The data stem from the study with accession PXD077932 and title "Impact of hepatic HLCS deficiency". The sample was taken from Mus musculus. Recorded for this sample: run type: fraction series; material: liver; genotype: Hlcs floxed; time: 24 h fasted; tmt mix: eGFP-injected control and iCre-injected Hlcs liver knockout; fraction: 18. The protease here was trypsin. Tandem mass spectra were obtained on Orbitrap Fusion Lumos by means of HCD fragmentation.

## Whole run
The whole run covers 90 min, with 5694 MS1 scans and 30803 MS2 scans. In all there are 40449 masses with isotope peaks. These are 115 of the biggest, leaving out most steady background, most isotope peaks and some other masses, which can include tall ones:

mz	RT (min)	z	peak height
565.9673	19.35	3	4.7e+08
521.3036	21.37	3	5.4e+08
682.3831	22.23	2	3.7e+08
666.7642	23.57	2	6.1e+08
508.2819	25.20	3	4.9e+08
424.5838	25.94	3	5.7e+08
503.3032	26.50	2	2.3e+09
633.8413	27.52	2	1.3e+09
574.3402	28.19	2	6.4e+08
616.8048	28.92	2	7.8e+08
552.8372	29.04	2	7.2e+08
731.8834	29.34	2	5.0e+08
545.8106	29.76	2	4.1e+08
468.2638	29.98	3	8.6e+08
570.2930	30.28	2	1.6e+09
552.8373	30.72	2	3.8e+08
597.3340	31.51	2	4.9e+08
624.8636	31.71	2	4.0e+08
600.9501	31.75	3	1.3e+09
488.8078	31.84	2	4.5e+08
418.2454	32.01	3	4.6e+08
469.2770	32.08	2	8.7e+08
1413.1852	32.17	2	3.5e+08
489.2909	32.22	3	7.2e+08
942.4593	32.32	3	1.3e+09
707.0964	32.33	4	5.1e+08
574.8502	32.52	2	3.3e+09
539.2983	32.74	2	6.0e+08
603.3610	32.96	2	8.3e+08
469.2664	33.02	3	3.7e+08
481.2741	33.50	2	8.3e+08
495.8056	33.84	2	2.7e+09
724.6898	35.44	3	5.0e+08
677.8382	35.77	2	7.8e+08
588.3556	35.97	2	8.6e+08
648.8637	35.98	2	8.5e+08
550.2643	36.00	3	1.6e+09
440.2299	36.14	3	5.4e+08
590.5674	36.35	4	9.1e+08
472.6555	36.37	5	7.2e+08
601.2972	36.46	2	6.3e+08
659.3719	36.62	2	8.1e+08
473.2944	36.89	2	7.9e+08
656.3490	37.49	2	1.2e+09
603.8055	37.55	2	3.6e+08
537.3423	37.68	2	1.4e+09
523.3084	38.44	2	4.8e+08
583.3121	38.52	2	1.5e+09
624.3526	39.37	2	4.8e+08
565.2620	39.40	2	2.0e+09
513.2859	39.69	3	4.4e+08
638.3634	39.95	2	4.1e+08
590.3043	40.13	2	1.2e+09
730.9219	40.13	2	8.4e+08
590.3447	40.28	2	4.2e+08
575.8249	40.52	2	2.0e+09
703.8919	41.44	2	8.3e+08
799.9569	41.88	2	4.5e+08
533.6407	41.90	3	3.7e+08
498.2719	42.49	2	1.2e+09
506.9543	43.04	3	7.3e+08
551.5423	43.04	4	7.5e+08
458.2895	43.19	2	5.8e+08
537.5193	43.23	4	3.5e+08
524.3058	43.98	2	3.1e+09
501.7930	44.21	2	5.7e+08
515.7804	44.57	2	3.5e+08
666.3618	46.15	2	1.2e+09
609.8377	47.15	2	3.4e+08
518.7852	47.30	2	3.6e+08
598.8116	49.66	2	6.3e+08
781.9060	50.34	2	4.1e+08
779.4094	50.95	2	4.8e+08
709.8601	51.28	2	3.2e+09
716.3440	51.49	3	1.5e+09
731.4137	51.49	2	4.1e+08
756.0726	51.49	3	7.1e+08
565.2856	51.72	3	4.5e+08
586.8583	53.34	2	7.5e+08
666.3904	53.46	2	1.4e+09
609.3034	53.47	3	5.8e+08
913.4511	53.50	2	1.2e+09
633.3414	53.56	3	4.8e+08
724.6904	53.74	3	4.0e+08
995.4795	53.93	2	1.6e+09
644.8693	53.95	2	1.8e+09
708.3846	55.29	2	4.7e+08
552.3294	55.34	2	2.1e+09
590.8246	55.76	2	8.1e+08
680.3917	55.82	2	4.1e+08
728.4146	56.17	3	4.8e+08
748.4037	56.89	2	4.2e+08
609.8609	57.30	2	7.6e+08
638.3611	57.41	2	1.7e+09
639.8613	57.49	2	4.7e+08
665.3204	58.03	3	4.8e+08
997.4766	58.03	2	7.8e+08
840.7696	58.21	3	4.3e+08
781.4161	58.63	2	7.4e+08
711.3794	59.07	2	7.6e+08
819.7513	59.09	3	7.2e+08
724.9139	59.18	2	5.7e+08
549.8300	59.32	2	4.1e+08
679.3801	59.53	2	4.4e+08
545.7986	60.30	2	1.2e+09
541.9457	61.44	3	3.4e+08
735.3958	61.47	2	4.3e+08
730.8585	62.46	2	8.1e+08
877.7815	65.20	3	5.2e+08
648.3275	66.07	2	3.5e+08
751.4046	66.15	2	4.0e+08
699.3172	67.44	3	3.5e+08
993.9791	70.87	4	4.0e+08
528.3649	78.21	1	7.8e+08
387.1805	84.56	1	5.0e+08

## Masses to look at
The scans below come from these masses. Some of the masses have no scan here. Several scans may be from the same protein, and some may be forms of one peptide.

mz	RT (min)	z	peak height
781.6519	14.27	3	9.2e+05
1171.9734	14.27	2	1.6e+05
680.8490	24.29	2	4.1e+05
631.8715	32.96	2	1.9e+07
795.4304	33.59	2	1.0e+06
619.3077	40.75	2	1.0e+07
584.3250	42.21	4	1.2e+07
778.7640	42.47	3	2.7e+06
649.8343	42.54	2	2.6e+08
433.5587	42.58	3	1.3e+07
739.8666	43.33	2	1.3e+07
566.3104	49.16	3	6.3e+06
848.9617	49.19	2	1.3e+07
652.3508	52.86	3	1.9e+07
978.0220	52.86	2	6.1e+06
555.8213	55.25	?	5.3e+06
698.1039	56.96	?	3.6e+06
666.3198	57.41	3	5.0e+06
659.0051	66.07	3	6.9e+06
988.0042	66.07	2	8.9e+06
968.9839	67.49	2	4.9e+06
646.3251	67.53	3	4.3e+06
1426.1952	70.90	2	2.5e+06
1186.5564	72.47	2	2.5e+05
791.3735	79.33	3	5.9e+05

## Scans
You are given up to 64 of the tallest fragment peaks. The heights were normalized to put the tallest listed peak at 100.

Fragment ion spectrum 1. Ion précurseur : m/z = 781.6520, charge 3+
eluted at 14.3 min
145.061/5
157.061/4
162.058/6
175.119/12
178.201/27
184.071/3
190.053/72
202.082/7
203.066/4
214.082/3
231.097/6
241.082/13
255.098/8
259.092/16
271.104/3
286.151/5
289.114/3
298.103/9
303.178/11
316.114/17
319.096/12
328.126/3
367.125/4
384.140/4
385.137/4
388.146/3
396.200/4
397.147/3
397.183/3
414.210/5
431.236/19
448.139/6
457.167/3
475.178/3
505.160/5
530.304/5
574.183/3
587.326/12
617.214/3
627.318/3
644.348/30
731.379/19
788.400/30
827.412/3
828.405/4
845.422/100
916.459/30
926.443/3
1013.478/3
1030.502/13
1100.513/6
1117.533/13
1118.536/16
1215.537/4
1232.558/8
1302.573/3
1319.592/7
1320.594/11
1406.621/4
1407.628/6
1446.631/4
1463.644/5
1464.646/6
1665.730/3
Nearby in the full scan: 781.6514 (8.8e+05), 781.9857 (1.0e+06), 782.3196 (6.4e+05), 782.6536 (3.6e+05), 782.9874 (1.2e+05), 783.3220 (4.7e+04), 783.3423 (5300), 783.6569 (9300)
Matches:
  (+42.01)-M(+15.99)EEGSSGGSGSSDSNAGGSGGVQQR, very high, 99%
Peak assignments: 145.061 (int GS) | 162.058 (a1) | 175.119 (y1) | 184.071 (int SN-H2O) | 190.053 (b1) | 202.082 (int SN) | 203.066 (int SD) | 231.097 (int EE-CO) | 241.082 (int EE-H2O) | 255.098 (b2-CH4SO) | 259.092 (int EE) | 286.151 (y2-NH3) | 289.114 (int GSSG) | 298.103 (int EEG-H2O) | 303.178 (y2) | 316.114 (int EEG) | 319.096 (b2) | 384.140 (b3-CH4SO) | 388.146 (int DSNA) | 414.210 (y3-NH3) | 431.236 (y3) | 448.139 (b3) | 505.160 (b4) | 530.304 (y4) | 574.183 (b5-H2O) | 587.326 (y5) | 627.318 (y6-NH3) | 644.348 (y6) | 731.379 (y7) | 788.400 (y8) | 827.412 (y9-H2O) | 845.422 (y9) | 916.459 (y10) | 1013.478 (y11-NH3) | 1030.502 (y11) | 1100.513 (y12-NH3) | 1117.533 (y12) | 1118.536 (y12 isotope) | 1215.537 (y13-NH3) | 1232.558 (y13) | 1302.573 (y14-NH3) | 1319.592 (y14) | 1406.621 (y15) | 1407.628 (y15 isotope) | 1446.631 (y16-NH3) | 1463.644 (y16) | 1464.646 (y16 isotope)

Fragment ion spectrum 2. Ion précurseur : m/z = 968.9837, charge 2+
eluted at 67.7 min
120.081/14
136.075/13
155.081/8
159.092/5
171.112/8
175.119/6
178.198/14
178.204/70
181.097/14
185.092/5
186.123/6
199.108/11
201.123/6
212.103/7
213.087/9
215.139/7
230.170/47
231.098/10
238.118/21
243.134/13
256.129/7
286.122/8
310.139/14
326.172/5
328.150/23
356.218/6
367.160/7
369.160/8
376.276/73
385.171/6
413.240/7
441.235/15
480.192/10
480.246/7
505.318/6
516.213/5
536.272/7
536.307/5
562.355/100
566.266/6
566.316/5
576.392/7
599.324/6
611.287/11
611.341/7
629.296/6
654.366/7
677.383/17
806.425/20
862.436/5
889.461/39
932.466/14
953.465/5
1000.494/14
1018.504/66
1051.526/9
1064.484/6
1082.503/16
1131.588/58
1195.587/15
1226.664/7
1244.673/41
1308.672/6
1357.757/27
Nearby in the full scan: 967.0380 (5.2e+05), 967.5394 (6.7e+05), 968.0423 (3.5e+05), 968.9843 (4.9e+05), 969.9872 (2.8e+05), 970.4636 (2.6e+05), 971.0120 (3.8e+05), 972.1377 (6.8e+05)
Matches:
  MGPTELLIEM(+15.99)EDWK(+229.16), very high, 99%
Peak assignments: 159.092 (immonium W) | 230.170 (whole tag) | 238.118 (int GPT-H2O) | 256.129 (int GPT) | 286.122 (b3) | 310.139 (int PTE-H2O) | 328.150 (int PTE) | 356.218 (int ELL) | 369.160 (b4-H2O) | 376.276 (y1) | 385.171 (int GPTE) | 441.235 (int PTEL) | 516.213 (b5) | 562.355 (y2) | 611.287 (b6-H2O) | 629.296 (b6) | 677.383 (y3) | 806.425 (y4) | 889.461 (y5-CH4SO) | 953.465 (y5) | 1018.504 (y6-CH4SO) | 1064.484 (y6-H2O) | 1082.503 (y6) | 1131.588 (y7-CH4SO) | 1195.587 (y7) | 1244.673 (y8-CH4SO) | 1308.672 (y8) | 1357.757 (y9-CH4SO)

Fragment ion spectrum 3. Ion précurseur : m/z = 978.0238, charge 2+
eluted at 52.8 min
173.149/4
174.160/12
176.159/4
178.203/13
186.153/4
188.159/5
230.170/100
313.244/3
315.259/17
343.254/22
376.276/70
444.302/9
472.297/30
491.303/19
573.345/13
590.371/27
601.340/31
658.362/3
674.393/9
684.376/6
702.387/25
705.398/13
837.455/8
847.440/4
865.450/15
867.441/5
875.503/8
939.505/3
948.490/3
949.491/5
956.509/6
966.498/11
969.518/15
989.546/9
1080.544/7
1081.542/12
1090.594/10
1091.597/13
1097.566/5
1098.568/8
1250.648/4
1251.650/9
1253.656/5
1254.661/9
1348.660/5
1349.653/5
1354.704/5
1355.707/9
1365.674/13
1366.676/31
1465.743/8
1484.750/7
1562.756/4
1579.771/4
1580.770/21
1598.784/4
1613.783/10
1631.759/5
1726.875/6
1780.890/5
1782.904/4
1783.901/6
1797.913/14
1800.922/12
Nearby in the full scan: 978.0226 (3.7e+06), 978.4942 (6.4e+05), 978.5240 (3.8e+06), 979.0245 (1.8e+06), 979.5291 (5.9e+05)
Matches:
  (+229.16)-LEETYTNK(+42.01)DVDK(+229.16), high, 90%
Peak assignments: 230.170 (whole tag) | 315.259 (a1) | 343.254 (b1) | 376.276 (y1) | 444.302 (a2) | 472.297 (b2) | 491.303 (y2) | 573.345 (a3) | 590.371 (y3) | 601.340 (b3) | 674.393 (a4) | 684.376 (b4-H2O) | 702.387 (b4) | 705.398 (y4) | 837.455 (a5) | 847.440 (b5-H2O) | 865.450 (b5) | 875.503 (y5) | 948.490 (b6-H2O) | 966.498 (b6) | 969.518 (parent-NH3++) | 989.546 (y6) | 1080.544 (b7) | 1090.594 (y7) | 1091.597 (y7 isotope) | 1250.648 (b8) | 1253.656 (y8) | 1354.704 (y9) | 1365.674 (b9) | 1465.743 (y10-H2O) | 1562.756 (b11-NH3) | 1579.771 (b11)

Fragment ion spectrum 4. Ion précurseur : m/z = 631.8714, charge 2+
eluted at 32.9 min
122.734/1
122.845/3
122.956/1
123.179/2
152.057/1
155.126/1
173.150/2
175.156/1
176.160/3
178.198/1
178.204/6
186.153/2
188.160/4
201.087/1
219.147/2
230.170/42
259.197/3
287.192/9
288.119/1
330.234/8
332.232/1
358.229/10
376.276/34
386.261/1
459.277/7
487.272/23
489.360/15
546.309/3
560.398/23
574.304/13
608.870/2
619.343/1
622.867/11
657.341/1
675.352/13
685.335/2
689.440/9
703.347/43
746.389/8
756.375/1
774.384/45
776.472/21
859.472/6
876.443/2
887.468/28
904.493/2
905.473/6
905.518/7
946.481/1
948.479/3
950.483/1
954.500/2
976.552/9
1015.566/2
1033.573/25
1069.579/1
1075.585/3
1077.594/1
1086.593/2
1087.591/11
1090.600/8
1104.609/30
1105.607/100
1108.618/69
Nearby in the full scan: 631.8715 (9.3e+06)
Matches:
  (+229.16)-GAETDAIK(+229.16), moderate, 70%
Peak assignments: 201.087 (int AE) | 230.170 (whole tag) | 259.197 (a1) | 287.192 (b1) | 288.119 (int TDA) | 330.234 (a2) | 358.229 (b2) | 376.276 (y1) | 459.277 (a3) | 487.272 (b3) | 489.360 (y2) | 560.398 (y3) | 622.867 (parent-H2O++) | 675.352 (a5) | 685.335 (b5-H2O) | 703.347 (b5) | 746.389 (a6) | 756.375 (b6-H2O) | 774.384 (b6) | 776.472 (y5) | 859.472 (a7) | 887.468 (b7) | 905.518 (y6) | 976.552 (y7)

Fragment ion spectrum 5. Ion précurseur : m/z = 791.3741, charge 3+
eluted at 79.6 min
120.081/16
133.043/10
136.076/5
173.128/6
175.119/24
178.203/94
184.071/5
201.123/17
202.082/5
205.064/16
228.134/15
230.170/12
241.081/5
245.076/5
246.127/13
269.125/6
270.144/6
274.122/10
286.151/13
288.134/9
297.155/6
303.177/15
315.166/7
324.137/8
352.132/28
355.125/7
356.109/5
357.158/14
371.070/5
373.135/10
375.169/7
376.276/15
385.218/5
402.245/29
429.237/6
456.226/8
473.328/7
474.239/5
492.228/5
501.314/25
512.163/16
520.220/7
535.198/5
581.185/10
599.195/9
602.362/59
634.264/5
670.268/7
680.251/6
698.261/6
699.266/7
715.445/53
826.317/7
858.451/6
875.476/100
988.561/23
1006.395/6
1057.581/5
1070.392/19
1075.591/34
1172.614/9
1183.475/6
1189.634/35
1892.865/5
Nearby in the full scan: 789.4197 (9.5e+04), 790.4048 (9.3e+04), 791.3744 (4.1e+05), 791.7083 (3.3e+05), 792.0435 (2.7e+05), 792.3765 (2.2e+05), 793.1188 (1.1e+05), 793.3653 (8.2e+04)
Matches:
  M(+15.99)GFC(+57.02)SVQEDINSLC(+57.02)LTVVQR, very high, 99%
Peak assignments: 120.081 (immonium F) | 133.043 (immonium C(cam)) | 173.128 (int SL-CO) | 175.119 (y1) | 184.071 (int NS-H2O) | 201.123 (int SL) | 202.082 (int NS) | 205.064 (b2) | 228.134 (int VQ) | 245.076 (int ED) | 246.127 (int LC(+57.02)-CO) | 274.122 (int LC(+57.02)) | 286.151 (y2-NH3) | 288.134 (b3-CH4SO) | 297.155 (int SVQ-H2O) | 303.177 (y2) | 315.166 (int SVQ) | 324.137 (a3) | 352.132 (b3) | 355.125 (int QED-H2O) | 357.158 (int C(+57.02)LT-H2O) | 373.135 (int QED) | 375.169 (int C(+57.02)LT) | 385.218 (y3-NH3) | 402.245 (y3) | 429.237 (y7-H2O++) | 474.239 (int SLC(+57.02)L) | 501.314 (y4) | 512.163 (b4) | 535.198 (b5-CH4SO) | 581.185 (b5-H2O) | 599.195 (b5) | 602.362 (y5) | 634.264 (b6-CH4SO) | 670.268 (a6) | 680.251 (b6-H2O) | 698.261 (b6) | 715.445 (y6) | 826.317 (b7) | 858.451 (y7-NH3) | 875.476 (y7) | 988.561 (y8) | 1006.395 (b9-CH4SO) | 1057.581 (y9-H2O) | 1070.392 (b9) | 1075.591 (y9) | 1172.614 (y10-NH3) | 1183.475 (b10) | 1189.634 (y10)

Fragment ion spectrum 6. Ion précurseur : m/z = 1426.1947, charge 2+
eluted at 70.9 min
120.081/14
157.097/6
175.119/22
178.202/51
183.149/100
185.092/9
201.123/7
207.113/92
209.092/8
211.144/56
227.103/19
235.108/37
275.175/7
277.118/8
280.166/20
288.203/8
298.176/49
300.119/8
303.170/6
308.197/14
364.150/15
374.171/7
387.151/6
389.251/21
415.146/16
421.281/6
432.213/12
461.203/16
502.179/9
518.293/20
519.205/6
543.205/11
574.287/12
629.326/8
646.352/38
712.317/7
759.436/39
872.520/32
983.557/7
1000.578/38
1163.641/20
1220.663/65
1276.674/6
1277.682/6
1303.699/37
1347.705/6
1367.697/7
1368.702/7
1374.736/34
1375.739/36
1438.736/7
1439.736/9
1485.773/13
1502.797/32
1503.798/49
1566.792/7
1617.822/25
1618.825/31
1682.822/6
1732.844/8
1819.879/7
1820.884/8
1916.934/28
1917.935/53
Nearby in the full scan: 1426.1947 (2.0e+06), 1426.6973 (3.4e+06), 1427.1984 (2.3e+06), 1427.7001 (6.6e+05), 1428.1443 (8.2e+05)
Matches:
  SFEPLPISPSDDQAM(+15.99)GYQLLQETIR, very high, 99%
Peak assignments: 120.081 (immonium F) | 175.119 (y1) | 207.113 (a2) | 235.108 (b2) | 280.166 (int PIS-H2O) | 288.203 (y2) | 298.176 (int PIS) | 300.119 (int PSD) | 308.197 (int PLP) | 364.150 (b3) | 374.171 (int FEP) | 387.151 (int SPSD) | 389.251 (y3) | 415.146 (int PSDD) | 421.281 (int PLPI) | 461.203 (b4) | 518.293 (y4) | 543.205 (int PSDDQ) | 574.287 (b5) | 629.326 (y5-NH3) | 646.352 (y5) | 759.436 (y6) | 872.520 (y7) | 983.557 (y8-NH3) | 1000.578 (y8) | 1163.641 (y9) | 1220.663 (y10) | 1303.699 (y11-CH4SO) | 1367.697 (y11) | 1368.702 (y11 isotope) | 1374.736 (y12-CH4SO) | 1375.739 (y12-CH4SO isotope) | 1438.736 (y12) | 1439.736 (y12 isotope) | 1502.797 (y13-CH4SO) | 1503.798 (y13-CH4SO isotope) | 1566.792 (y13) | 1617.822 (y14-CH4SO) | 1618.825 (y14-CH4SO isotope) | 1732.844 (y15-CH4SO) | 1819.879 (y16-CH4SO) | 1820.884 (y16-CH4SO isotope) | 1916.934 (y17-CH4SO) | 1917.935 (y17-CH4SO isotope)

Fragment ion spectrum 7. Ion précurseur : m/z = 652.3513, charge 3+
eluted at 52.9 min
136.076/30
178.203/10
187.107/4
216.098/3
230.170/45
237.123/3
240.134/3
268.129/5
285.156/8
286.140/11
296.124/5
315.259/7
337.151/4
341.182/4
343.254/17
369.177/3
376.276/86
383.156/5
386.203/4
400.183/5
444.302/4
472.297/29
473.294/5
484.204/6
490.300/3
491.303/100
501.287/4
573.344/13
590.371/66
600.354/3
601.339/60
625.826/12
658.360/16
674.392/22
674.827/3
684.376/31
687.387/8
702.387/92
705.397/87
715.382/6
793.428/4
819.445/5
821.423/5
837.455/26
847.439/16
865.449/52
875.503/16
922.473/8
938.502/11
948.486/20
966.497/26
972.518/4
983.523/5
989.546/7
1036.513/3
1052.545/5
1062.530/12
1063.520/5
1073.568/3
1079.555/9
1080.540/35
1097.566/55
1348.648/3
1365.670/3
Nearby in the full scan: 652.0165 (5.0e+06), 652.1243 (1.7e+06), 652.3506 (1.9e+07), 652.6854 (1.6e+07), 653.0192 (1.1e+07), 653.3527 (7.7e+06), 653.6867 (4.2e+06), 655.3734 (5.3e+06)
The same neutral mass as scan 3, at another charge and at about the same time. Shared peaks include scan 3's b7, b9, y1, y2, y3, y4, y5 and y6.
Matches:
  (+229.16)-LEETYTNK(+42.01)DVDK(+229.16), high, 90%
Peak assignments: 136.076 (immonium Y) | 216.098 (int TN) | 230.170 (whole tag) | 285.156 (int NK(+42.01)) | 286.140 (int K(+42.01)D) | 315.259 (a1) | 343.254 (b1) | 376.276 (y1) | 386.203 (int TNK(+42.01)) | 400.183 (int NK(+42.01)D) | 444.302 (a2) | 472.297 (b2) | 473.294 (y2-H2O) | 491.303 (y2) | 573.344 (a3) | 590.371 (y3) | 601.339 (b3) | 625.826 (b8++) | 674.392 (a4) | 674.827 (b9-NH3++) | 684.376 (b4-H2O) | 687.387 (y4-H2O) | 702.387 (b4) | 705.397 (y4) | 837.455 (a5) | 847.439 (b5-H2O) | 865.449 (b5) | 875.503 (y5) | 938.502 (a6) | 948.486 (b6-H2O) | 966.497 (b6) | 972.518 (y6-NH3) | 989.546 (y6) | 1052.545 (a7) | 1062.530 (b7-H2O) | 1063.520 (b7-NH3) | 1073.568 (y7-NH3) | 1080.540 (b7) | 1348.648 (b9-NH3) | 1365.670 (b9)

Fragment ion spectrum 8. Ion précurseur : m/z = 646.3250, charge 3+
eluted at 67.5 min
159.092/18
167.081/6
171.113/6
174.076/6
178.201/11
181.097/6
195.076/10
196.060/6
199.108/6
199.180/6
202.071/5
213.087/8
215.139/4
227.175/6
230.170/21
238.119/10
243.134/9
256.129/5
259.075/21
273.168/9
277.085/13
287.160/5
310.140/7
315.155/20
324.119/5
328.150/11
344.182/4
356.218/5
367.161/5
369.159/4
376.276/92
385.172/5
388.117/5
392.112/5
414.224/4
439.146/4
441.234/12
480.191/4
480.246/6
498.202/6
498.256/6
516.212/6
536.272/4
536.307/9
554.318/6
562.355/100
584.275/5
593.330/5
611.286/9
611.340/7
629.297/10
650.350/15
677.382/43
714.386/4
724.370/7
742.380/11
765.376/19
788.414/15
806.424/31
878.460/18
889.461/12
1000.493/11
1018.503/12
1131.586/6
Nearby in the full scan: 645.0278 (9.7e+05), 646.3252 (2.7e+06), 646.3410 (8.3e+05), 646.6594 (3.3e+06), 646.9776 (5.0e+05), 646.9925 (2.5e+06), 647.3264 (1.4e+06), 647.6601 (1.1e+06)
The same neutral mass as scan 2, at another charge and at about the same time. Shared peaks include that scan's b5, b6, y1, y2, y3 and y4.
Matches:
  MGPTELLIEM(+15.99)EDWK(+229.16), very high, 99%
Peak assignments: 159.092 (immonium W) | 171.113 (int PT-CO) | 181.097 (int PT-H2O) | 199.108 (int PT) | 199.180 (int LL-CO) | 215.139 (int EL-CO) | 227.175 (int LL) | 230.170 (whole tag) | 238.119 (int GPT-H2O) | 243.134 (int EL) | 256.129 (int GPT) | 259.075 (int EM(+15.99)-H2O) | 273.168 (y2-NH3++) | 277.085 (int EM(+15.99)) | 310.140 (int PTE-H2O) | 328.150 (int PTE) | 344.182 (int TEL) | 356.218 (int ELL) | 369.159 (b4-H2O) | 376.276 (y1) | 385.172 (int GPTE) | 392.112 (int M(+15.99)ED) | 441.234 (int PTEL) | 498.202 (b5-H2O) | 516.212 (b5) | 554.318 (int PTELL) | 562.355 (y2) | 611.286 (b6-H2O) | 629.297 (b6) | 677.382 (y3) | 714.386 (a7) | 724.370 (b7-H2O) | 742.380 (b7) | 788.414 (y4-H2O) | 806.424 (y4) | 889.461 (y5-CH4SO) | 1018.503 (y6-CH4SO) | 1131.586 (y7-CH4SO)

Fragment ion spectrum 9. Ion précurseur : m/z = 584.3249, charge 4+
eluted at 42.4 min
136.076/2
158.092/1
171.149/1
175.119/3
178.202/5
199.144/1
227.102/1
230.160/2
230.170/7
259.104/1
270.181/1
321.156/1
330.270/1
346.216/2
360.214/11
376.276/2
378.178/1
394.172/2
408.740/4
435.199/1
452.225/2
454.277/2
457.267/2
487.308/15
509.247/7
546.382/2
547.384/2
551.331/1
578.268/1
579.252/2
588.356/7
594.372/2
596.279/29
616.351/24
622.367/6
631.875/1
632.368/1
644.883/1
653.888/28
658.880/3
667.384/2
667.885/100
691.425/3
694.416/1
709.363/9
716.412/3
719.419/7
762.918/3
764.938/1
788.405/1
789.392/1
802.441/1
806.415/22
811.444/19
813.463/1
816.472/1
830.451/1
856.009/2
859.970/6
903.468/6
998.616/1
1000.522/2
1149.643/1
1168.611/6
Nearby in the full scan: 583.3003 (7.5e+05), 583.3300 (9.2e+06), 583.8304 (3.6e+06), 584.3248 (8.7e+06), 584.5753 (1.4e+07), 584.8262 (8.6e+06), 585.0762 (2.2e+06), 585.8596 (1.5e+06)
Matches:
  (+229.16)-KEEPPSLRPAPPPISGGGYR, high, 85%
  K(+229.16)EEPPSLRPAPPPISGGGYR, very low, 10%
Peak assignments, assuming the first: 136.076 (immonium Y) | 158.092 (y1-NH3) | 175.119 (y1) | 227.102 (int EP) | 230.170 (whole tag) | 259.104 (int SGGG) | 321.156 (y2-NH3) | 330.270 (a1) | 378.178 (y3-NH3) | 435.199 (y4-NH3) | 452.225 (y4) | 454.277 (int PSLR) | 487.308 (b2) | 509.247 (y5) | 551.331 (int PPSLR) | 578.268 (y6-H2O) | 579.252 (y6-NH3) | 588.356 (a3) | 596.279 (y6) | 616.351 (b3) | 622.367 (int PSLRPA) | 632.368 (b9++) | 658.880 (b10-H2O++) | 667.885 (b10++) | 709.363 (y7) | 716.412 (b11++) | 762.918 (y15++) | 764.938 (b12++) | 788.405 (y8-H2O) | 789.392 (y8-NH3) | 802.441 (y16-H2O++) | 806.415 (y8) | 811.444 (y16++) | 813.463 (b13++) | 859.970 (y17++) | 903.468 (y9) | 1000.522 (y10) | 1149.643 (b8-NH3) | 1168.611 (y12)

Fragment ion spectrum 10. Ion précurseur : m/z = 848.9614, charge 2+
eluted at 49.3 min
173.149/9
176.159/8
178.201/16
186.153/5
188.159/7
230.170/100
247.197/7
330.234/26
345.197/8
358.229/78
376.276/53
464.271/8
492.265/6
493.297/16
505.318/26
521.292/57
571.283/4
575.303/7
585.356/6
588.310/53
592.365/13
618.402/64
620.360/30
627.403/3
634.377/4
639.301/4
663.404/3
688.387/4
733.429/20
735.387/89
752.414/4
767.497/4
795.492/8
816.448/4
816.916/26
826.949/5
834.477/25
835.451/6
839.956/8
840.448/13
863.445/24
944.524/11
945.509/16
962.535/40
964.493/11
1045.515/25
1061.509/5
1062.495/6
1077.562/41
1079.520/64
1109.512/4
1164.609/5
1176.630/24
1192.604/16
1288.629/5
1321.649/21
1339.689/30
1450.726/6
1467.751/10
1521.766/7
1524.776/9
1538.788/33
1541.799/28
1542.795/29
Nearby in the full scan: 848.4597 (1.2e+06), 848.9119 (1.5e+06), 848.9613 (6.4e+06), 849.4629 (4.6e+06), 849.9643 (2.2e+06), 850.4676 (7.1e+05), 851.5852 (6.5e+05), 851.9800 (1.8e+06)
Matches:
  (+229.16)-QYVDQTDLEK(+229.16), very high, 99%
Peak assignments: 230.170 (whole tag) | 330.234 (a1) | 358.229 (b1) | 376.276 (y1) | 493.297 (a2) | 505.318 (y2) | 521.292 (b2) | 592.365 (a3) | 618.402 (y3) | 620.360 (b3) | 733.429 (y4) | 735.387 (b4) | 834.477 (y5) | 835.451 (a5) | 839.956 (parent-H2O++) | 840.448 (parent-NH3++) | 863.445 (b5) | 944.524 (y6-H2O) | 945.509 (y6-NH3) | 962.535 (y6) | 964.493 (b6) | 1061.509 (b7-H2O) | 1062.495 (b7-NH3) | 1077.562 (y7) | 1079.520 (b7) | 1164.609 (a8) | 1176.630 (y8) | 1192.604 (b8) | 1321.649 (b9) | 1339.689 (y9)

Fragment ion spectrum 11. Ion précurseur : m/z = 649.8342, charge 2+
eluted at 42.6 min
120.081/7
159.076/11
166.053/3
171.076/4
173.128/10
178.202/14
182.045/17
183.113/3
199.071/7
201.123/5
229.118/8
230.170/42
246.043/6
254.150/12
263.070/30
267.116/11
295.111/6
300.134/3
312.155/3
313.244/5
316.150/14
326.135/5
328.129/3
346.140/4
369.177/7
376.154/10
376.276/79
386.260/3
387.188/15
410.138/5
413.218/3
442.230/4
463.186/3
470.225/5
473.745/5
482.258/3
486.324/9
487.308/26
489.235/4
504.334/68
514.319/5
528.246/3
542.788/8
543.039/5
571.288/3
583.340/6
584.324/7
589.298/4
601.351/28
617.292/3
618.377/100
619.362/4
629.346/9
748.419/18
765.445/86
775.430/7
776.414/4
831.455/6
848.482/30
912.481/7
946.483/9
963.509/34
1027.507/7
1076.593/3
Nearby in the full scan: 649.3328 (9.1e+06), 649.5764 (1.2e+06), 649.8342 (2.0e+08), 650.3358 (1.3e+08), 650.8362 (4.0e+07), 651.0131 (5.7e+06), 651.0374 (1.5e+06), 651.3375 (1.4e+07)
Matches:
  ASLDM(+15.99)FNQK(+229.16), very high, 99%
Peak assignments: 120.081 (immonium F) | 159.076 (b2) | 173.128 (int SL-CO) | 183.113 (int SL-H2O) | 201.123 (int SL) | 229.118 (int LD) | 230.170 (whole tag) | 254.150 (b3-H2O) | 263.070 (int DM(+15.99)) | 267.116 (int M(+15.99)F-CO) | 295.111 (int M(+15.99)F) | 316.150 (int SLD) | 369.177 (b4-H2O) | 376.154 (int LDM(+15.99)) | 376.276 (y1) | 387.188 (b4) | 410.138 (int DM(+15.99)F) | 463.186 (int SLDM(+15.99)) | 470.225 (b5-CH4SO) | 486.324 (y2-H2O) | 487.308 (y2-NH3) | 504.334 (y2) | 601.351 (y3-NH3) | 617.292 (b6-CH4SO) | 618.377 (y3) | 748.419 (y4-NH3) | 765.445 (y4) | 848.482 (y5-CH4SO) | 912.481 (y5) | 963.509 (y6-CH4SO) | 1027.507 (y6) | 1076.593 (y7-CH4SO)

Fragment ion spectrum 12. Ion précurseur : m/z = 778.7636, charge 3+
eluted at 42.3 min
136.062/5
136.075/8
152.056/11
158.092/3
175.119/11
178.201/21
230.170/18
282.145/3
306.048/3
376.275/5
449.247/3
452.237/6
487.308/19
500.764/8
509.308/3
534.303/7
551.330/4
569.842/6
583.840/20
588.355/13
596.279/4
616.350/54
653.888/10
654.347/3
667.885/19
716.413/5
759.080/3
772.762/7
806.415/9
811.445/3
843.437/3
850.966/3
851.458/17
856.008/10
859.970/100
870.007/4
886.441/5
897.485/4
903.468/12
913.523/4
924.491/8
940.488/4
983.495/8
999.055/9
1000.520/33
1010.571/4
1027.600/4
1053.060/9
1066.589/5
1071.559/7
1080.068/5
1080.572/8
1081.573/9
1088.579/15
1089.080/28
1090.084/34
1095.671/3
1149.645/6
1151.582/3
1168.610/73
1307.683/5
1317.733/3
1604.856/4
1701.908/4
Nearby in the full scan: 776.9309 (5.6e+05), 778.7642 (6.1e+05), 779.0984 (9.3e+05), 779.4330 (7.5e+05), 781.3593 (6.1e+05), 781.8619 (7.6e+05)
The same neutral mass as scan 9, in a different charge state and at about the same time. Recurring here: scan 9's y1, y6, y8, y9, y10, y12, y16++ and y17++.
Matches:
  (+229.16)-KEEPPSLRPAPPPISGGGYR, very high, 98%
Peak assignments: 136.075 (immonium Y) | 158.092 (y1-NH3) | 175.119 (y1) | 230.170 (whole tag) | 282.145 (int PPS) | 449.247 (b6++) | 452.237 (y9++) | 487.308 (b2) | 500.764 (y10++) | 551.330 (int PPSLR) | 583.840 (b8++) | 588.355 (a3) | 596.279 (y6) | 616.350 (b3) | 654.347 (y13-NH3++) | 667.885 (b10++) | 716.413 (b11++) | 772.762 (parent-H2O+++) | 806.415 (y8) | 811.445 (y16++) | 850.966 (y17-H2O++) | 851.458 (y17-NH3++) | 859.970 (y17++) | 870.007 (b14++) | 886.441 (y9-NH3) | 897.485 (b6) | 903.468 (y9) | 913.523 (b15++) | 924.491 (y18++) | 983.495 (y10-NH3) | 999.055 (b18++) | 1000.520 (y10) | 1010.571 (b7) | 1071.559 (y11) | 1149.645 (b8-NH3) | 1151.582 (y12-NH3) | 1168.610 (y12) | 1307.683 (y13-NH3) | 1317.733 (b10-NH3) | 1604.856 (y16-NH3) | 1701.908 (y17-NH3)

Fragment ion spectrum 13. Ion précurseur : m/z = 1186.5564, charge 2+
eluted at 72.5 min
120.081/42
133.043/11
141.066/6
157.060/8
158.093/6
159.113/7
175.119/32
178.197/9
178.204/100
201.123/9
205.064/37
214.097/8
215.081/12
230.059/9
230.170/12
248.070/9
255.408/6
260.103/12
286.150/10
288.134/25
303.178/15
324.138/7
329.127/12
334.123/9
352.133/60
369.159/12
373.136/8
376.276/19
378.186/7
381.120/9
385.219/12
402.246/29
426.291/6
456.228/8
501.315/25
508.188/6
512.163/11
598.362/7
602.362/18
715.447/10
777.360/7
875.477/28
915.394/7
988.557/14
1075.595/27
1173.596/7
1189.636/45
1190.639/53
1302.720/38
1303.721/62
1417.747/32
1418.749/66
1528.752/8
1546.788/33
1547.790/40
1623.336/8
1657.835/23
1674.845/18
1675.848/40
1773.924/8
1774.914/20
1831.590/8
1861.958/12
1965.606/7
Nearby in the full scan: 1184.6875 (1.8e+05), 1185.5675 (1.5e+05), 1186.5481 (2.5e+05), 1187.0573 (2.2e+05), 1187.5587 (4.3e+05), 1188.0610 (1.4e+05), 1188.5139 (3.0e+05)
The same neutral mass as scan 5, in a different charge state, but 7 min earlier. The peaks in common include scan 5's y3, y4, y5, y6, y7, y8, y9 and y10.
Matches:
  M(+15.99)GFC(+57.02)SVQEDINSLC(+57.02)LTVVQR, very high, 99%
Peak assignments: 120.081 (immonium F) | 133.043 (immonium C(cam)) | 141.066 (b2-CH4SO) | 158.093 (y1-NH3) | 175.119 (y1) | 201.123 (int SL) | 205.064 (b2) | 230.059 (int C(+57.02)S-H2O) | 248.070 (int C(+57.02)S) | 286.150 (y2-NH3) | 288.134 (b3-CH4SO) | 303.178 (y2) | 324.138 (a3) | 334.123 (b3-H2O) | 352.133 (b3) | 373.136 (int QED) | 385.219 (y3-NH3) | 402.246 (y3) | 501.315 (y4) | 512.163 (b4) | 602.362 (y5) | 715.447 (y6) | 875.477 (y7) | 988.557 (y8) | 1075.595 (y9) | 1189.636 (y10) | 1190.639 (y10 isotope) | 1302.720 (y11) | 1417.747 (y12) | 1546.788 (y13) | 1547.790 (y13 isotope) | 1657.835 (y14-NH3) | 1674.845 (y14) | 1773.924 (y15)

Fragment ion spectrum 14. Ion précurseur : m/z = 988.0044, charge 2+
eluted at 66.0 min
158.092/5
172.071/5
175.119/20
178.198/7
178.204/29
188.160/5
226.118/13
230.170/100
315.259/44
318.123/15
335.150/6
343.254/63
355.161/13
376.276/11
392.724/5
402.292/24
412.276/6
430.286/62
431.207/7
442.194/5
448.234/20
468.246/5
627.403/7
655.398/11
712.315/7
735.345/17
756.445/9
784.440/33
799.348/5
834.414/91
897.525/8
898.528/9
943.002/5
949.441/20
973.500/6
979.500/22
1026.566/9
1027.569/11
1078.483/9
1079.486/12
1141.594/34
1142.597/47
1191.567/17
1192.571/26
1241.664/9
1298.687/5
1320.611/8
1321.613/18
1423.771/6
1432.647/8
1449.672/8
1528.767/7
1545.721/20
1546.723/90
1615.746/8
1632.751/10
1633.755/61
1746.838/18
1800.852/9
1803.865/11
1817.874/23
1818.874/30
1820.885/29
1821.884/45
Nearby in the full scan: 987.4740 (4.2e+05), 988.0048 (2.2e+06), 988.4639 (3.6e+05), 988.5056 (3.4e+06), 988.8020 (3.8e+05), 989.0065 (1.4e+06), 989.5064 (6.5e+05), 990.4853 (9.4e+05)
Matches:
  (+229.16)-LSPQELEDVGTELC(+57.02)R, very high, 99%
Peak assignments: 158.092 (y1-NH3) | 175.119 (y1) | 226.118 (int PQ) | 230.170 (whole tag) | 315.259 (a1) | 318.123 (y2-NH3) | 335.150 (y2) | 343.254 (b1) | 355.161 (int PQE) | 402.292 (a2) | 412.276 (b2-H2O) | 430.286 (b2) | 431.207 (y3-NH3) | 442.194 (int SPQE) | 448.234 (y3) | 468.246 (int PQEL) | 627.403 (a4) | 655.398 (b4) | 712.315 (int PQELED) | 735.345 (y6) | 756.445 (a5) | 784.440 (b5) | 834.414 (y7) | 897.525 (b6) | 898.528 (b6 isotope) | 949.441 (y8) | 1026.566 (b7) | 1027.569 (b7 isotope) | 1078.483 (y9) | 1079.486 (y9 isotope) | 1141.594 (b8) | 1142.597 (b8 isotope) | 1191.567 (y10) | 1320.611 (y11) | 1545.721 (y13) | 1632.751 (y14)

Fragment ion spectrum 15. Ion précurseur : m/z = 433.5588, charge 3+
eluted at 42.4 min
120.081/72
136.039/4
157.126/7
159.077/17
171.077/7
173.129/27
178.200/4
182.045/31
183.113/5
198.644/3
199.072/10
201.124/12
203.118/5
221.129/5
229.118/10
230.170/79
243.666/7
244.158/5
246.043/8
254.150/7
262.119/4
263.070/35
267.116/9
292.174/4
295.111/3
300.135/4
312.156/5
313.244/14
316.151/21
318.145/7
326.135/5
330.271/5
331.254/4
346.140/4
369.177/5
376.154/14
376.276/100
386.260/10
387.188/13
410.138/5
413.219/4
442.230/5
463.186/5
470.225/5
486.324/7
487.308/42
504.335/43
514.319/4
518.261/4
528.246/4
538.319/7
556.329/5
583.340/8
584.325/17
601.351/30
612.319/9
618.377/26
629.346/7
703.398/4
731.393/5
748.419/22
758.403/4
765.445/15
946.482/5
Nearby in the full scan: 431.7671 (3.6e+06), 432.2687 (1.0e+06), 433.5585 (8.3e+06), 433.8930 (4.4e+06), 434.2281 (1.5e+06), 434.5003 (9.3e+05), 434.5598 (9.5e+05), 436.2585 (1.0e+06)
Same neutral mass as scan 11, at another charge and at about the same time. Recurring here: scan 11's b2, b4, y1, y2, y3 and y4.
Matches:
  ASLDM(+15.99)FNQK(+229.16), very high, 99%
Peak assignments: 120.081 (immonium F) | 159.077 (b2) | 173.129 (int SL-CO) | 183.113 (int SL-H2O) | 201.124 (int SL) | 229.118 (int LD) | 230.170 (whole tag) | 244.158 (y2-NH3++) | 254.150 (b3-H2O) | 262.119 (int FN) | 263.070 (int DM(+15.99)) | 267.116 (int M(+15.99)F-CO) | 295.111 (int M(+15.99)F) | 316.151 (int SLD) | 369.177 (b4-H2O) | 376.154 (int LDM(+15.99)) | 376.276 (y1) | 387.188 (b4) | 410.138 (int DM(+15.99)F) | 463.186 (int SLDM(+15.99)) | 470.225 (b5-CH4SO) | 486.324 (y2-H2O) | 487.308 (y2-NH3) | 504.335 (y2) | 601.351 (y3-NH3) | 618.377 (y3) | 748.419 (y4-NH3) | 765.445 (y4)

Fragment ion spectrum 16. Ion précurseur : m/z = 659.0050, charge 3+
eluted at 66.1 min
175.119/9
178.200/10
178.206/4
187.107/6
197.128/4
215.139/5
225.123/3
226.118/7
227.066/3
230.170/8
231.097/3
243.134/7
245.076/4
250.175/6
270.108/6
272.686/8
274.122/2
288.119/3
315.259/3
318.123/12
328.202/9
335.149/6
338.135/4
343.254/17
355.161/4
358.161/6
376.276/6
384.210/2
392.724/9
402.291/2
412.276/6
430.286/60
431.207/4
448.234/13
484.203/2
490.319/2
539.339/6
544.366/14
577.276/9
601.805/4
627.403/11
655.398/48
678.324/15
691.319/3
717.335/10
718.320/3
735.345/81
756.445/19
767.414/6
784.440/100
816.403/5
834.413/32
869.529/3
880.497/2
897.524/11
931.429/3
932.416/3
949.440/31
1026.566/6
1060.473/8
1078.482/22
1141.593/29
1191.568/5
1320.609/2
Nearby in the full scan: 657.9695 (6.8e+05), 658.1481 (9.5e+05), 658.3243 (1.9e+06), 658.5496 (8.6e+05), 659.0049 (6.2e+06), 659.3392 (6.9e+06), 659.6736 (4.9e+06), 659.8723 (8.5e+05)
The same neutral mass as scan 14, in a different charge state and at about the same time. Shared peaks include scan 14's y2, y3, y6, y7, y8, y9, y10 and y11.
Matches:
  (+229.16)-LSPQELEDVGTELC(+57.02)R, very high, 99%
Peak assignments: 175.119 (y1) | 215.139 (int EL-CO) | 225.123 (int EL-H2O) | 226.118 (int PQ) | 227.066 (int ED-H2O) | 230.170 (whole tag) | 231.097 (int TE) | 243.134 (int EL) | 245.076 (int ED) | 270.108 (int GTE-H2O) | 274.122 (int LC(+57.02)) | 288.119 (int GTE) | 315.259 (a1) | 318.123 (y2-NH3) | 335.149 (y2) | 343.254 (b1) | 355.161 (int PQE) | 358.161 (int LED) | 402.291 (a2) | 412.276 (b2-H2O) | 430.286 (b2) | 431.207 (y3-NH3) | 448.234 (y3) | 577.276 (y4) | 627.403 (a4) | 655.398 (b4) | 678.324 (y5) | 717.335 (y6-H2O) | 718.320 (y6-NH3) | 735.345 (y6) | 756.445 (a5) | 767.414 (b5-NH3) | 784.440 (b5) | 816.403 (y7-H2O) | 834.413 (y7) | 869.529 (a6) | 880.497 (b6-NH3) | 897.524 (b6) | 931.429 (y8-H2O) | 932.416 (y8-NH3) | 949.440 (y8) | 1026.566 (b7) | 1060.473 (y9-H2O) | 1078.482 (y9) | 1141.593 (b8) | 1191.568 (y10) | 1320.609 (y11)

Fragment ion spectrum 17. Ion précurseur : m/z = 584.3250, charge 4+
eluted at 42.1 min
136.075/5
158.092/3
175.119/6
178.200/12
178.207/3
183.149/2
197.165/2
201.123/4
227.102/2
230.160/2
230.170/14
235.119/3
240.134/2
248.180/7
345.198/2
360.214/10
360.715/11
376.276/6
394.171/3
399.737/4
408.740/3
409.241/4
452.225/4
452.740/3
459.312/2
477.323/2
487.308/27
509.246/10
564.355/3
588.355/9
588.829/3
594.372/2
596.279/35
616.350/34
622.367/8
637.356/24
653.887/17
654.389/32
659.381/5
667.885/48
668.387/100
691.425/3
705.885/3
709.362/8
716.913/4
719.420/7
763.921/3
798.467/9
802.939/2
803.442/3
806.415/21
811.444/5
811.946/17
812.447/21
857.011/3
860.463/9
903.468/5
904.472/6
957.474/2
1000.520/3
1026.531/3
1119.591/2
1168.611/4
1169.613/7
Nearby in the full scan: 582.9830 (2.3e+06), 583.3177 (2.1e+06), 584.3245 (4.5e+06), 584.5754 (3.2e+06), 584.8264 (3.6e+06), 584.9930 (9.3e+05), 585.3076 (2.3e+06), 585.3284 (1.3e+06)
Same precursor as scan 9 and at about the same time. A modification may sit on another residue here, which would move the fragments between the two sites. Shared peaks include scan 9's y5, y6, y7, y8, y9, y10, y12 and y16++.
Matches:
  K(+229.16)EEPPSLRPAPPPISGGGYR, high, 90%
  (+229.16)-KEEPPSLRPAPPPISGGGYR, very low, 10%
Peak assignments, assuming the first: 136.075 (immonium Y) | 158.092 (y1-NH3) | 175.119 (y1) | 230.170 (whole tag) | 452.225 (y4) | 459.312 (a2) | 487.308 (b2) | 509.246 (y5) | 588.355 (a3) | 596.279 (y6) | 616.350 (b3) | 622.367 (int PSLRPA) | 667.885 (b10++) | 709.362 (y7) | 806.415 (y8) | 811.444 (y16++) | 903.468 (y9) | 1000.520 (y10) | 1168.611 (y12)

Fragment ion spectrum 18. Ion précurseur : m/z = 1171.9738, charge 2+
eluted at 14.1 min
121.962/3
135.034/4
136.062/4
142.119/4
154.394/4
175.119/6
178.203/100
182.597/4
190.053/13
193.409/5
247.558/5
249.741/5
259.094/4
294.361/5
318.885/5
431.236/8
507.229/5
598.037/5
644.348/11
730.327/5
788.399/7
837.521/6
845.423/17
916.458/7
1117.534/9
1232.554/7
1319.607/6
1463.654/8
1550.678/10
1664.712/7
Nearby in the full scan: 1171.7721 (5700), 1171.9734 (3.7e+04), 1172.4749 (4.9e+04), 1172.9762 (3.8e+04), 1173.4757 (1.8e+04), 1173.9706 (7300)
Same neutral mass as scan 1, in a different charge state and at about the same time. Shared peaks include that scan's y3, y6, y8, y9, y10, y12, y13 and y16.
Matches:
  (+42.01)-M(+15.99)EEGSSGGSGSSDSNAGGSGGVQQR, very high, 99%
Peak assignments: 175.119 (y1) | 190.053 (b1) | 259.094 (int EE) | 431.236 (y3) | 644.348 (y6) | 788.399 (y8) | 845.423 (y9) | 916.458 (y10) | 1117.534 (y12) | 1232.554 (y13) | 1463.654 (y16) | 1550.678 (y17) | 1664.712 (y19)

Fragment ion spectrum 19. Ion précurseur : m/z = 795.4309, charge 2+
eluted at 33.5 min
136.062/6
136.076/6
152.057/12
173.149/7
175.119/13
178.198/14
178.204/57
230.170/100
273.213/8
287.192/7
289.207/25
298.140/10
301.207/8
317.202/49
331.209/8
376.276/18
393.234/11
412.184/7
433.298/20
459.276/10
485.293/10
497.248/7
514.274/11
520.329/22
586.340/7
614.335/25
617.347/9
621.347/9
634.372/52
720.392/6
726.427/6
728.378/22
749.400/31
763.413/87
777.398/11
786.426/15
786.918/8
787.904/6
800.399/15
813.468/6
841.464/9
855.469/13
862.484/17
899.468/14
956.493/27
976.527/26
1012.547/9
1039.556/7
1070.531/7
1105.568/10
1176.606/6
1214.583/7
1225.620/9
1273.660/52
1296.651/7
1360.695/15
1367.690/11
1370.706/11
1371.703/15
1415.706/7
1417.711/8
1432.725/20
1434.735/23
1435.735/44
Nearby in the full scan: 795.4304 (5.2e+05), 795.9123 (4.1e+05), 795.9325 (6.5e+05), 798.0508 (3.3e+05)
Matches:
  (+229.16)-SPAENIDNSGK(+229.16), very high, 99%
Peak assignments: 230.170 (whole tag) | 289.207 (a1) | 298.140 (int PAE) | 317.202 (b1) | 376.276 (y1) | 412.184 (int PAEN) | 433.298 (y2) | 485.293 (b3) | 520.329 (y3) | 586.340 (a4) | 614.335 (b4) | 617.347 (y4-NH3) | 634.372 (y4) | 728.378 (b5) | 749.400 (y5) | 786.426 (parent-H2O++) | 786.918 (parent-NH3++) | 813.468 (a6) | 841.464 (b6) | 862.484 (y6) | 956.493 (b7) | 976.527 (y7) | 1070.531 (b8) | 1105.568 (y8) | 1176.606 (y9) | 1214.583 (b10) | 1273.660 (y10)

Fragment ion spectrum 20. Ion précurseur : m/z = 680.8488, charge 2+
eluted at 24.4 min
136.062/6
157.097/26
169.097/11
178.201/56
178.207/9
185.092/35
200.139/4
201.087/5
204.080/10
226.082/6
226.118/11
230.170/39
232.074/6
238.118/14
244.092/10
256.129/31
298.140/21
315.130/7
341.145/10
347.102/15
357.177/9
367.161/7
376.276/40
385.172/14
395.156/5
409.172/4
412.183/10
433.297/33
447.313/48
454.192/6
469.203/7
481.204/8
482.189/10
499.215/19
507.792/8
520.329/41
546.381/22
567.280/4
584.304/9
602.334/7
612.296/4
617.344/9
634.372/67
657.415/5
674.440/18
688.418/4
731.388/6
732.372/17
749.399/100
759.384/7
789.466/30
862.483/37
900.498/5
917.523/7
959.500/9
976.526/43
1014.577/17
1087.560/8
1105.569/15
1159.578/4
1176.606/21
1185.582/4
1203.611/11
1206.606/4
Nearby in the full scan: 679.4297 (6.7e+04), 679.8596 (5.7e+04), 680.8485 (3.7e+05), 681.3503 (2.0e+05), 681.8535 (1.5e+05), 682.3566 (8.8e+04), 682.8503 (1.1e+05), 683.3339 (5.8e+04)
Against scan 19, this peptide measures about 229.16 Da lighter. Recurring here: scan 19's y2, y3, y4, y5, y6, y7, y8 and y9. Shifted by that mass: that scan's b3 to 256.129, b4 to 385.172, b5 to 499.215, b6 to 612.296.
Matches:
  SPAENIDNSGK(+229.16), very high, 99%
Peak assignments: 157.097 (a2) | 169.097 (int PA) | 185.092 (b2) | 201.087 (int AE) | 226.082 (int EN-H2O) | 230.170 (whole tag) | 238.118 (b3-H2O) | 244.092 (int EN) | 256.129 (b3) | 298.140 (int PAE) | 315.130 (int AEN) | 357.177 (a4) | 367.161 (b4-H2O) | 376.276 (y1) | 385.172 (b4) | 412.183 (int PAEN) | 433.297 (y2) | 481.204 (b5-H2O) | 482.189 (b5-NH3) | 499.215 (b5) | 520.329 (y3) | 584.304 (a6) | 612.296 (b6) | 617.344 (y4-NH3) | 634.372 (y4) | 731.388 (y5-H2O) | 732.372 (y5-NH3) | 749.399 (y5) | 862.483 (y6) | 959.500 (y7-NH3) | 976.526 (y7) | 1087.560 (y8-H2O) | 1105.569 (y8) | 1159.578 (y9-NH3) | 1176.606 (y9)

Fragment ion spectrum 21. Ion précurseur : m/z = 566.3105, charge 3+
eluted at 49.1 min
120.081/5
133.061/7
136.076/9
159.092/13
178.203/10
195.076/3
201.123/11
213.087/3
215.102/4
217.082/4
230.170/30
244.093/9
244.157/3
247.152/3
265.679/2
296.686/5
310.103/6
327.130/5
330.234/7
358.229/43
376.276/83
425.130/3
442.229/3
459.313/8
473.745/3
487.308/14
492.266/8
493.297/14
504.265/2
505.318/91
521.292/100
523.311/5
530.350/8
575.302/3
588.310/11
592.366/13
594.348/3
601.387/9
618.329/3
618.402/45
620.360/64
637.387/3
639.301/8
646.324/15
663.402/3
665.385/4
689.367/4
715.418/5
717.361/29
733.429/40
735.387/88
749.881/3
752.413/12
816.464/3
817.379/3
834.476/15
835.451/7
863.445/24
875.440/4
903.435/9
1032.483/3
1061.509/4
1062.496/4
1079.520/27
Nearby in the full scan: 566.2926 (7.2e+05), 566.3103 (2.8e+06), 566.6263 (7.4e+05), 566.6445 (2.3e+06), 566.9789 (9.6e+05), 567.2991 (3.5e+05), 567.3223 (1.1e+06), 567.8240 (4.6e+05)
The same neutral mass as scan 10, at another charge and at about the same time. Shared peaks include that scan's b4, b5, b7, y1, y2, y3, y4 and y5.
Matches:
  (+229.16)-QYVDQTDLEK(+229.16), very high, 99%
Peak assignments: 136.076 (immonium Y) | 215.102 (int VD) | 217.082 (int TD) | 230.170 (whole tag) | 244.093 (int DQ) | 244.157 (y2-H2O++) | 330.234 (a1) | 358.229 (b1) | 376.276 (y1) | 487.308 (y2-H2O) | 493.297 (a2) | 504.265 (b2-NH3) | 505.318 (y2) | 521.292 (b2) | 592.366 (a3) | 618.402 (y3) | 620.360 (b3) | 715.418 (y4-H2O) | 733.429 (y4) | 735.387 (b4) | 816.464 (y5-H2O) | 834.476 (y5) | 835.451 (a5) | 863.445 (b5) | 1061.509 (b7-H2O) | 1062.496 (b7-NH3) | 1079.520 (b7)

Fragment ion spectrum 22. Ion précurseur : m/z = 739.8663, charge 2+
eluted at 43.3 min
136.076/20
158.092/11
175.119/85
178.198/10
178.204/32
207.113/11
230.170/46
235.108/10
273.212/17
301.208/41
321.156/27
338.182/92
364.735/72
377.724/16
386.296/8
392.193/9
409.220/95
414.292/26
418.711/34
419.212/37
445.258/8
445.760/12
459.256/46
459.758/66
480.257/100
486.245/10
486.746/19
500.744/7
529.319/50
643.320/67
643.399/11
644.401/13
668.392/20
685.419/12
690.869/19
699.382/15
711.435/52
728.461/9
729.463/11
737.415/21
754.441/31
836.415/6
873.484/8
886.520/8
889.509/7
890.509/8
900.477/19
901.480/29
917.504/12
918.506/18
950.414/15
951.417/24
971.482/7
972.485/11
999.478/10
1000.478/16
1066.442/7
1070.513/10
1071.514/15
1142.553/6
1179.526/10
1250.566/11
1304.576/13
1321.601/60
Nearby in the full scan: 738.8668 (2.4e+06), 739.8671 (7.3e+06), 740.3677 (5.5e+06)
Matches:
  (+229.16)-ALDRC(+47.98)YAAYR, high, 90%
Peak assignments: 136.076 (immonium Y) | 158.092 (y1-NH3) | 175.119 (y1) | 207.113 (int YA-CO) | 230.170 (whole tag) | 235.108 (int YA) | 273.212 (a1) | 301.208 (b1) | 321.156 (y2-NH3) | 338.182 (y2) | 386.296 (a2) | 392.193 (y3-NH3) | 409.220 (y3) | 414.292 (b2) | 418.711 (b5++) | 480.257 (y4) | 529.319 (b3) | 643.320 (y5) | 668.392 (b4-NH3) | 685.419 (b4) | 836.415 (b5) | 950.414 (y7) | 971.482 (a6) | 999.478 (b6) | 1070.513 (b7)

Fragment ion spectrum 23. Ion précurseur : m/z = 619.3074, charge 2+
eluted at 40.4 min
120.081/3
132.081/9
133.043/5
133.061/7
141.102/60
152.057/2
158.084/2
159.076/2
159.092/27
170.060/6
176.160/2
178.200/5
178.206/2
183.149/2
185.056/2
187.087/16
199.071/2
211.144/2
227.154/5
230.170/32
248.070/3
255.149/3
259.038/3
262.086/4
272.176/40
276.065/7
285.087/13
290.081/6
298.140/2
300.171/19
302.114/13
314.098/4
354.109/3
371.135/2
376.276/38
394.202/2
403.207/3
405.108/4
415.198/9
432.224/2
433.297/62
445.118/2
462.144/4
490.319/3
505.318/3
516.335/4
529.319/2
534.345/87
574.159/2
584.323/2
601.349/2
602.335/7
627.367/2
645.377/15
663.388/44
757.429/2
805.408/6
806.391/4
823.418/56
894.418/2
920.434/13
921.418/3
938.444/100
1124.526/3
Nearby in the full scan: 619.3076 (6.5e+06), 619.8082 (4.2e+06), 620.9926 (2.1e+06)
Matches:
  LWDC(+57.02)ETGK(+229.16), very high, 99%
Peak assignments: 133.043 (immonium C(cam)) | 159.076 (int TG) | 159.092 (immonium W) | 230.170 (whole tag) | 248.070 (int DC(+57.02)-CO) | 262.086 (int C(+57.02)E-CO) | 272.176 (a2) | 276.065 (int DC(+57.02)) | 290.081 (int C(+57.02)E) | 300.171 (b2) | 302.114 (int WD) | 376.276 (y1) | 403.207 (y5-H2O++) | 405.108 (int DC(+57.02)E) | 415.198 (b3) | 433.297 (y2) | 462.144 (int WDC(+57.02)) | 516.335 (y3-H2O) | 534.345 (y3) | 645.377 (y4-H2O) | 663.388 (y4) | 805.408 (y5-H2O) | 806.391 (y5-NH3) | 823.418 (y5) | 920.434 (y6-H2O) | 921.418 (y6-NH3) | 938.444 (y6) | 1124.526 (y7)

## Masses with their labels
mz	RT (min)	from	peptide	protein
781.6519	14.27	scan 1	(+42.01)-M(+15.99)EEGSSGGSGSSDSNAGGSGGVQQR	Deptor
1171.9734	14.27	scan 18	(+42.01)-M(+15.99)EEGSSGGSGSSDSNAGGSGGVQQR	Deptor
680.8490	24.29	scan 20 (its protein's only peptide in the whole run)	SPAENIDNSGK(+229.16)	Rai14 (rests on one peptide)
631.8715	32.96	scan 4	(+229.16)-GAETDAIK(+229.16) (uncertain)	-
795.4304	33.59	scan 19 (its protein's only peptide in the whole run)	(+229.16)-SPAENIDNSGK(+229.16)	Rai14 (rests on one peptide)
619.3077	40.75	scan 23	LWDC(+57.02)ETGK(+229.16)	Eif3i
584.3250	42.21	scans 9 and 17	K(+229.16)EEPPSLRPAPPPISGGGYR (site uncertain)	Fgb
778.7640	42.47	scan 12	(+229.16)-KEEPPSLRPAPPPISGGGYR	Fgb
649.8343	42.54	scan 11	ASLDM(+15.99)FNQK(+229.16)	Hmgcs2
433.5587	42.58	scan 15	ASLDM(+15.99)FNQK(+229.16)	Hmgcs2
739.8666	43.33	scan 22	(+229.16)-ALDRC(+47.98)YAAYR	Hmgcs2
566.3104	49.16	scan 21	(+229.16)-QYVDQTDLEK(+229.16)	Hmgcs2
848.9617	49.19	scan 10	(+229.16)-QYVDQTDLEK(+229.16)	Hmgcs2
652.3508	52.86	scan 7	(+229.16)-LEETYTNK(+42.01)DVDK(+229.16)	Hmgcs2
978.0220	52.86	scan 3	(+229.16)-LEETYTNK(+42.01)DVDK(+229.16)	Hmgcs2
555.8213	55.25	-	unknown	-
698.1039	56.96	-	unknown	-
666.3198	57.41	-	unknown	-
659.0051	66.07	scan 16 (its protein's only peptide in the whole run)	(+229.16)-LSPQELEDVGTELC(+57.02)R	Aspg (rests on one peptide)
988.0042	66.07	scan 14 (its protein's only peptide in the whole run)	(+229.16)-LSPQELEDVGTELC(+57.02)R	Aspg (rests on one peptide)
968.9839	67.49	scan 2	MGPTELLIEM(+15.99)EDWK(+229.16)	Fgb
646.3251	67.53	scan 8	MGPTELLIEM(+15.99)EDWK(+229.16)	Fgb
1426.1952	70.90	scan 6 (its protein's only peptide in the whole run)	SFEPLPISPSDDQAM(+15.99)GYQLLQETIR	Pm20d1 (rests on one peptide)
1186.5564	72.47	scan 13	M(+15.99)GFC(+57.02)SVQEDINSLC(+57.02)LTVVQR	Hmgcs2
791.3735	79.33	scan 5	M(+15.99)GFC(+57.02)SVQEDINSLC(+57.02)LTVVQR	Hmgcs2

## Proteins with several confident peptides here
- Scans 2, 8, 9, 12 and 17: 2 peptides of Fibrinogen beta chain (Fgb, Q8K0E8). These scans cover residues 43-62 and 325-338 of its 481 residues.
- Scans 3, 5, 7, 10, 11, 13, 15, 21 and 22: 5 peptides of Hydroxymethylglutaryl-CoA synthase, mitochondrial (Hmgcs2, P54869). These scans cover residues 66-75, 93-112, 265-274, 343-354 and 359-367 of its 508 residues.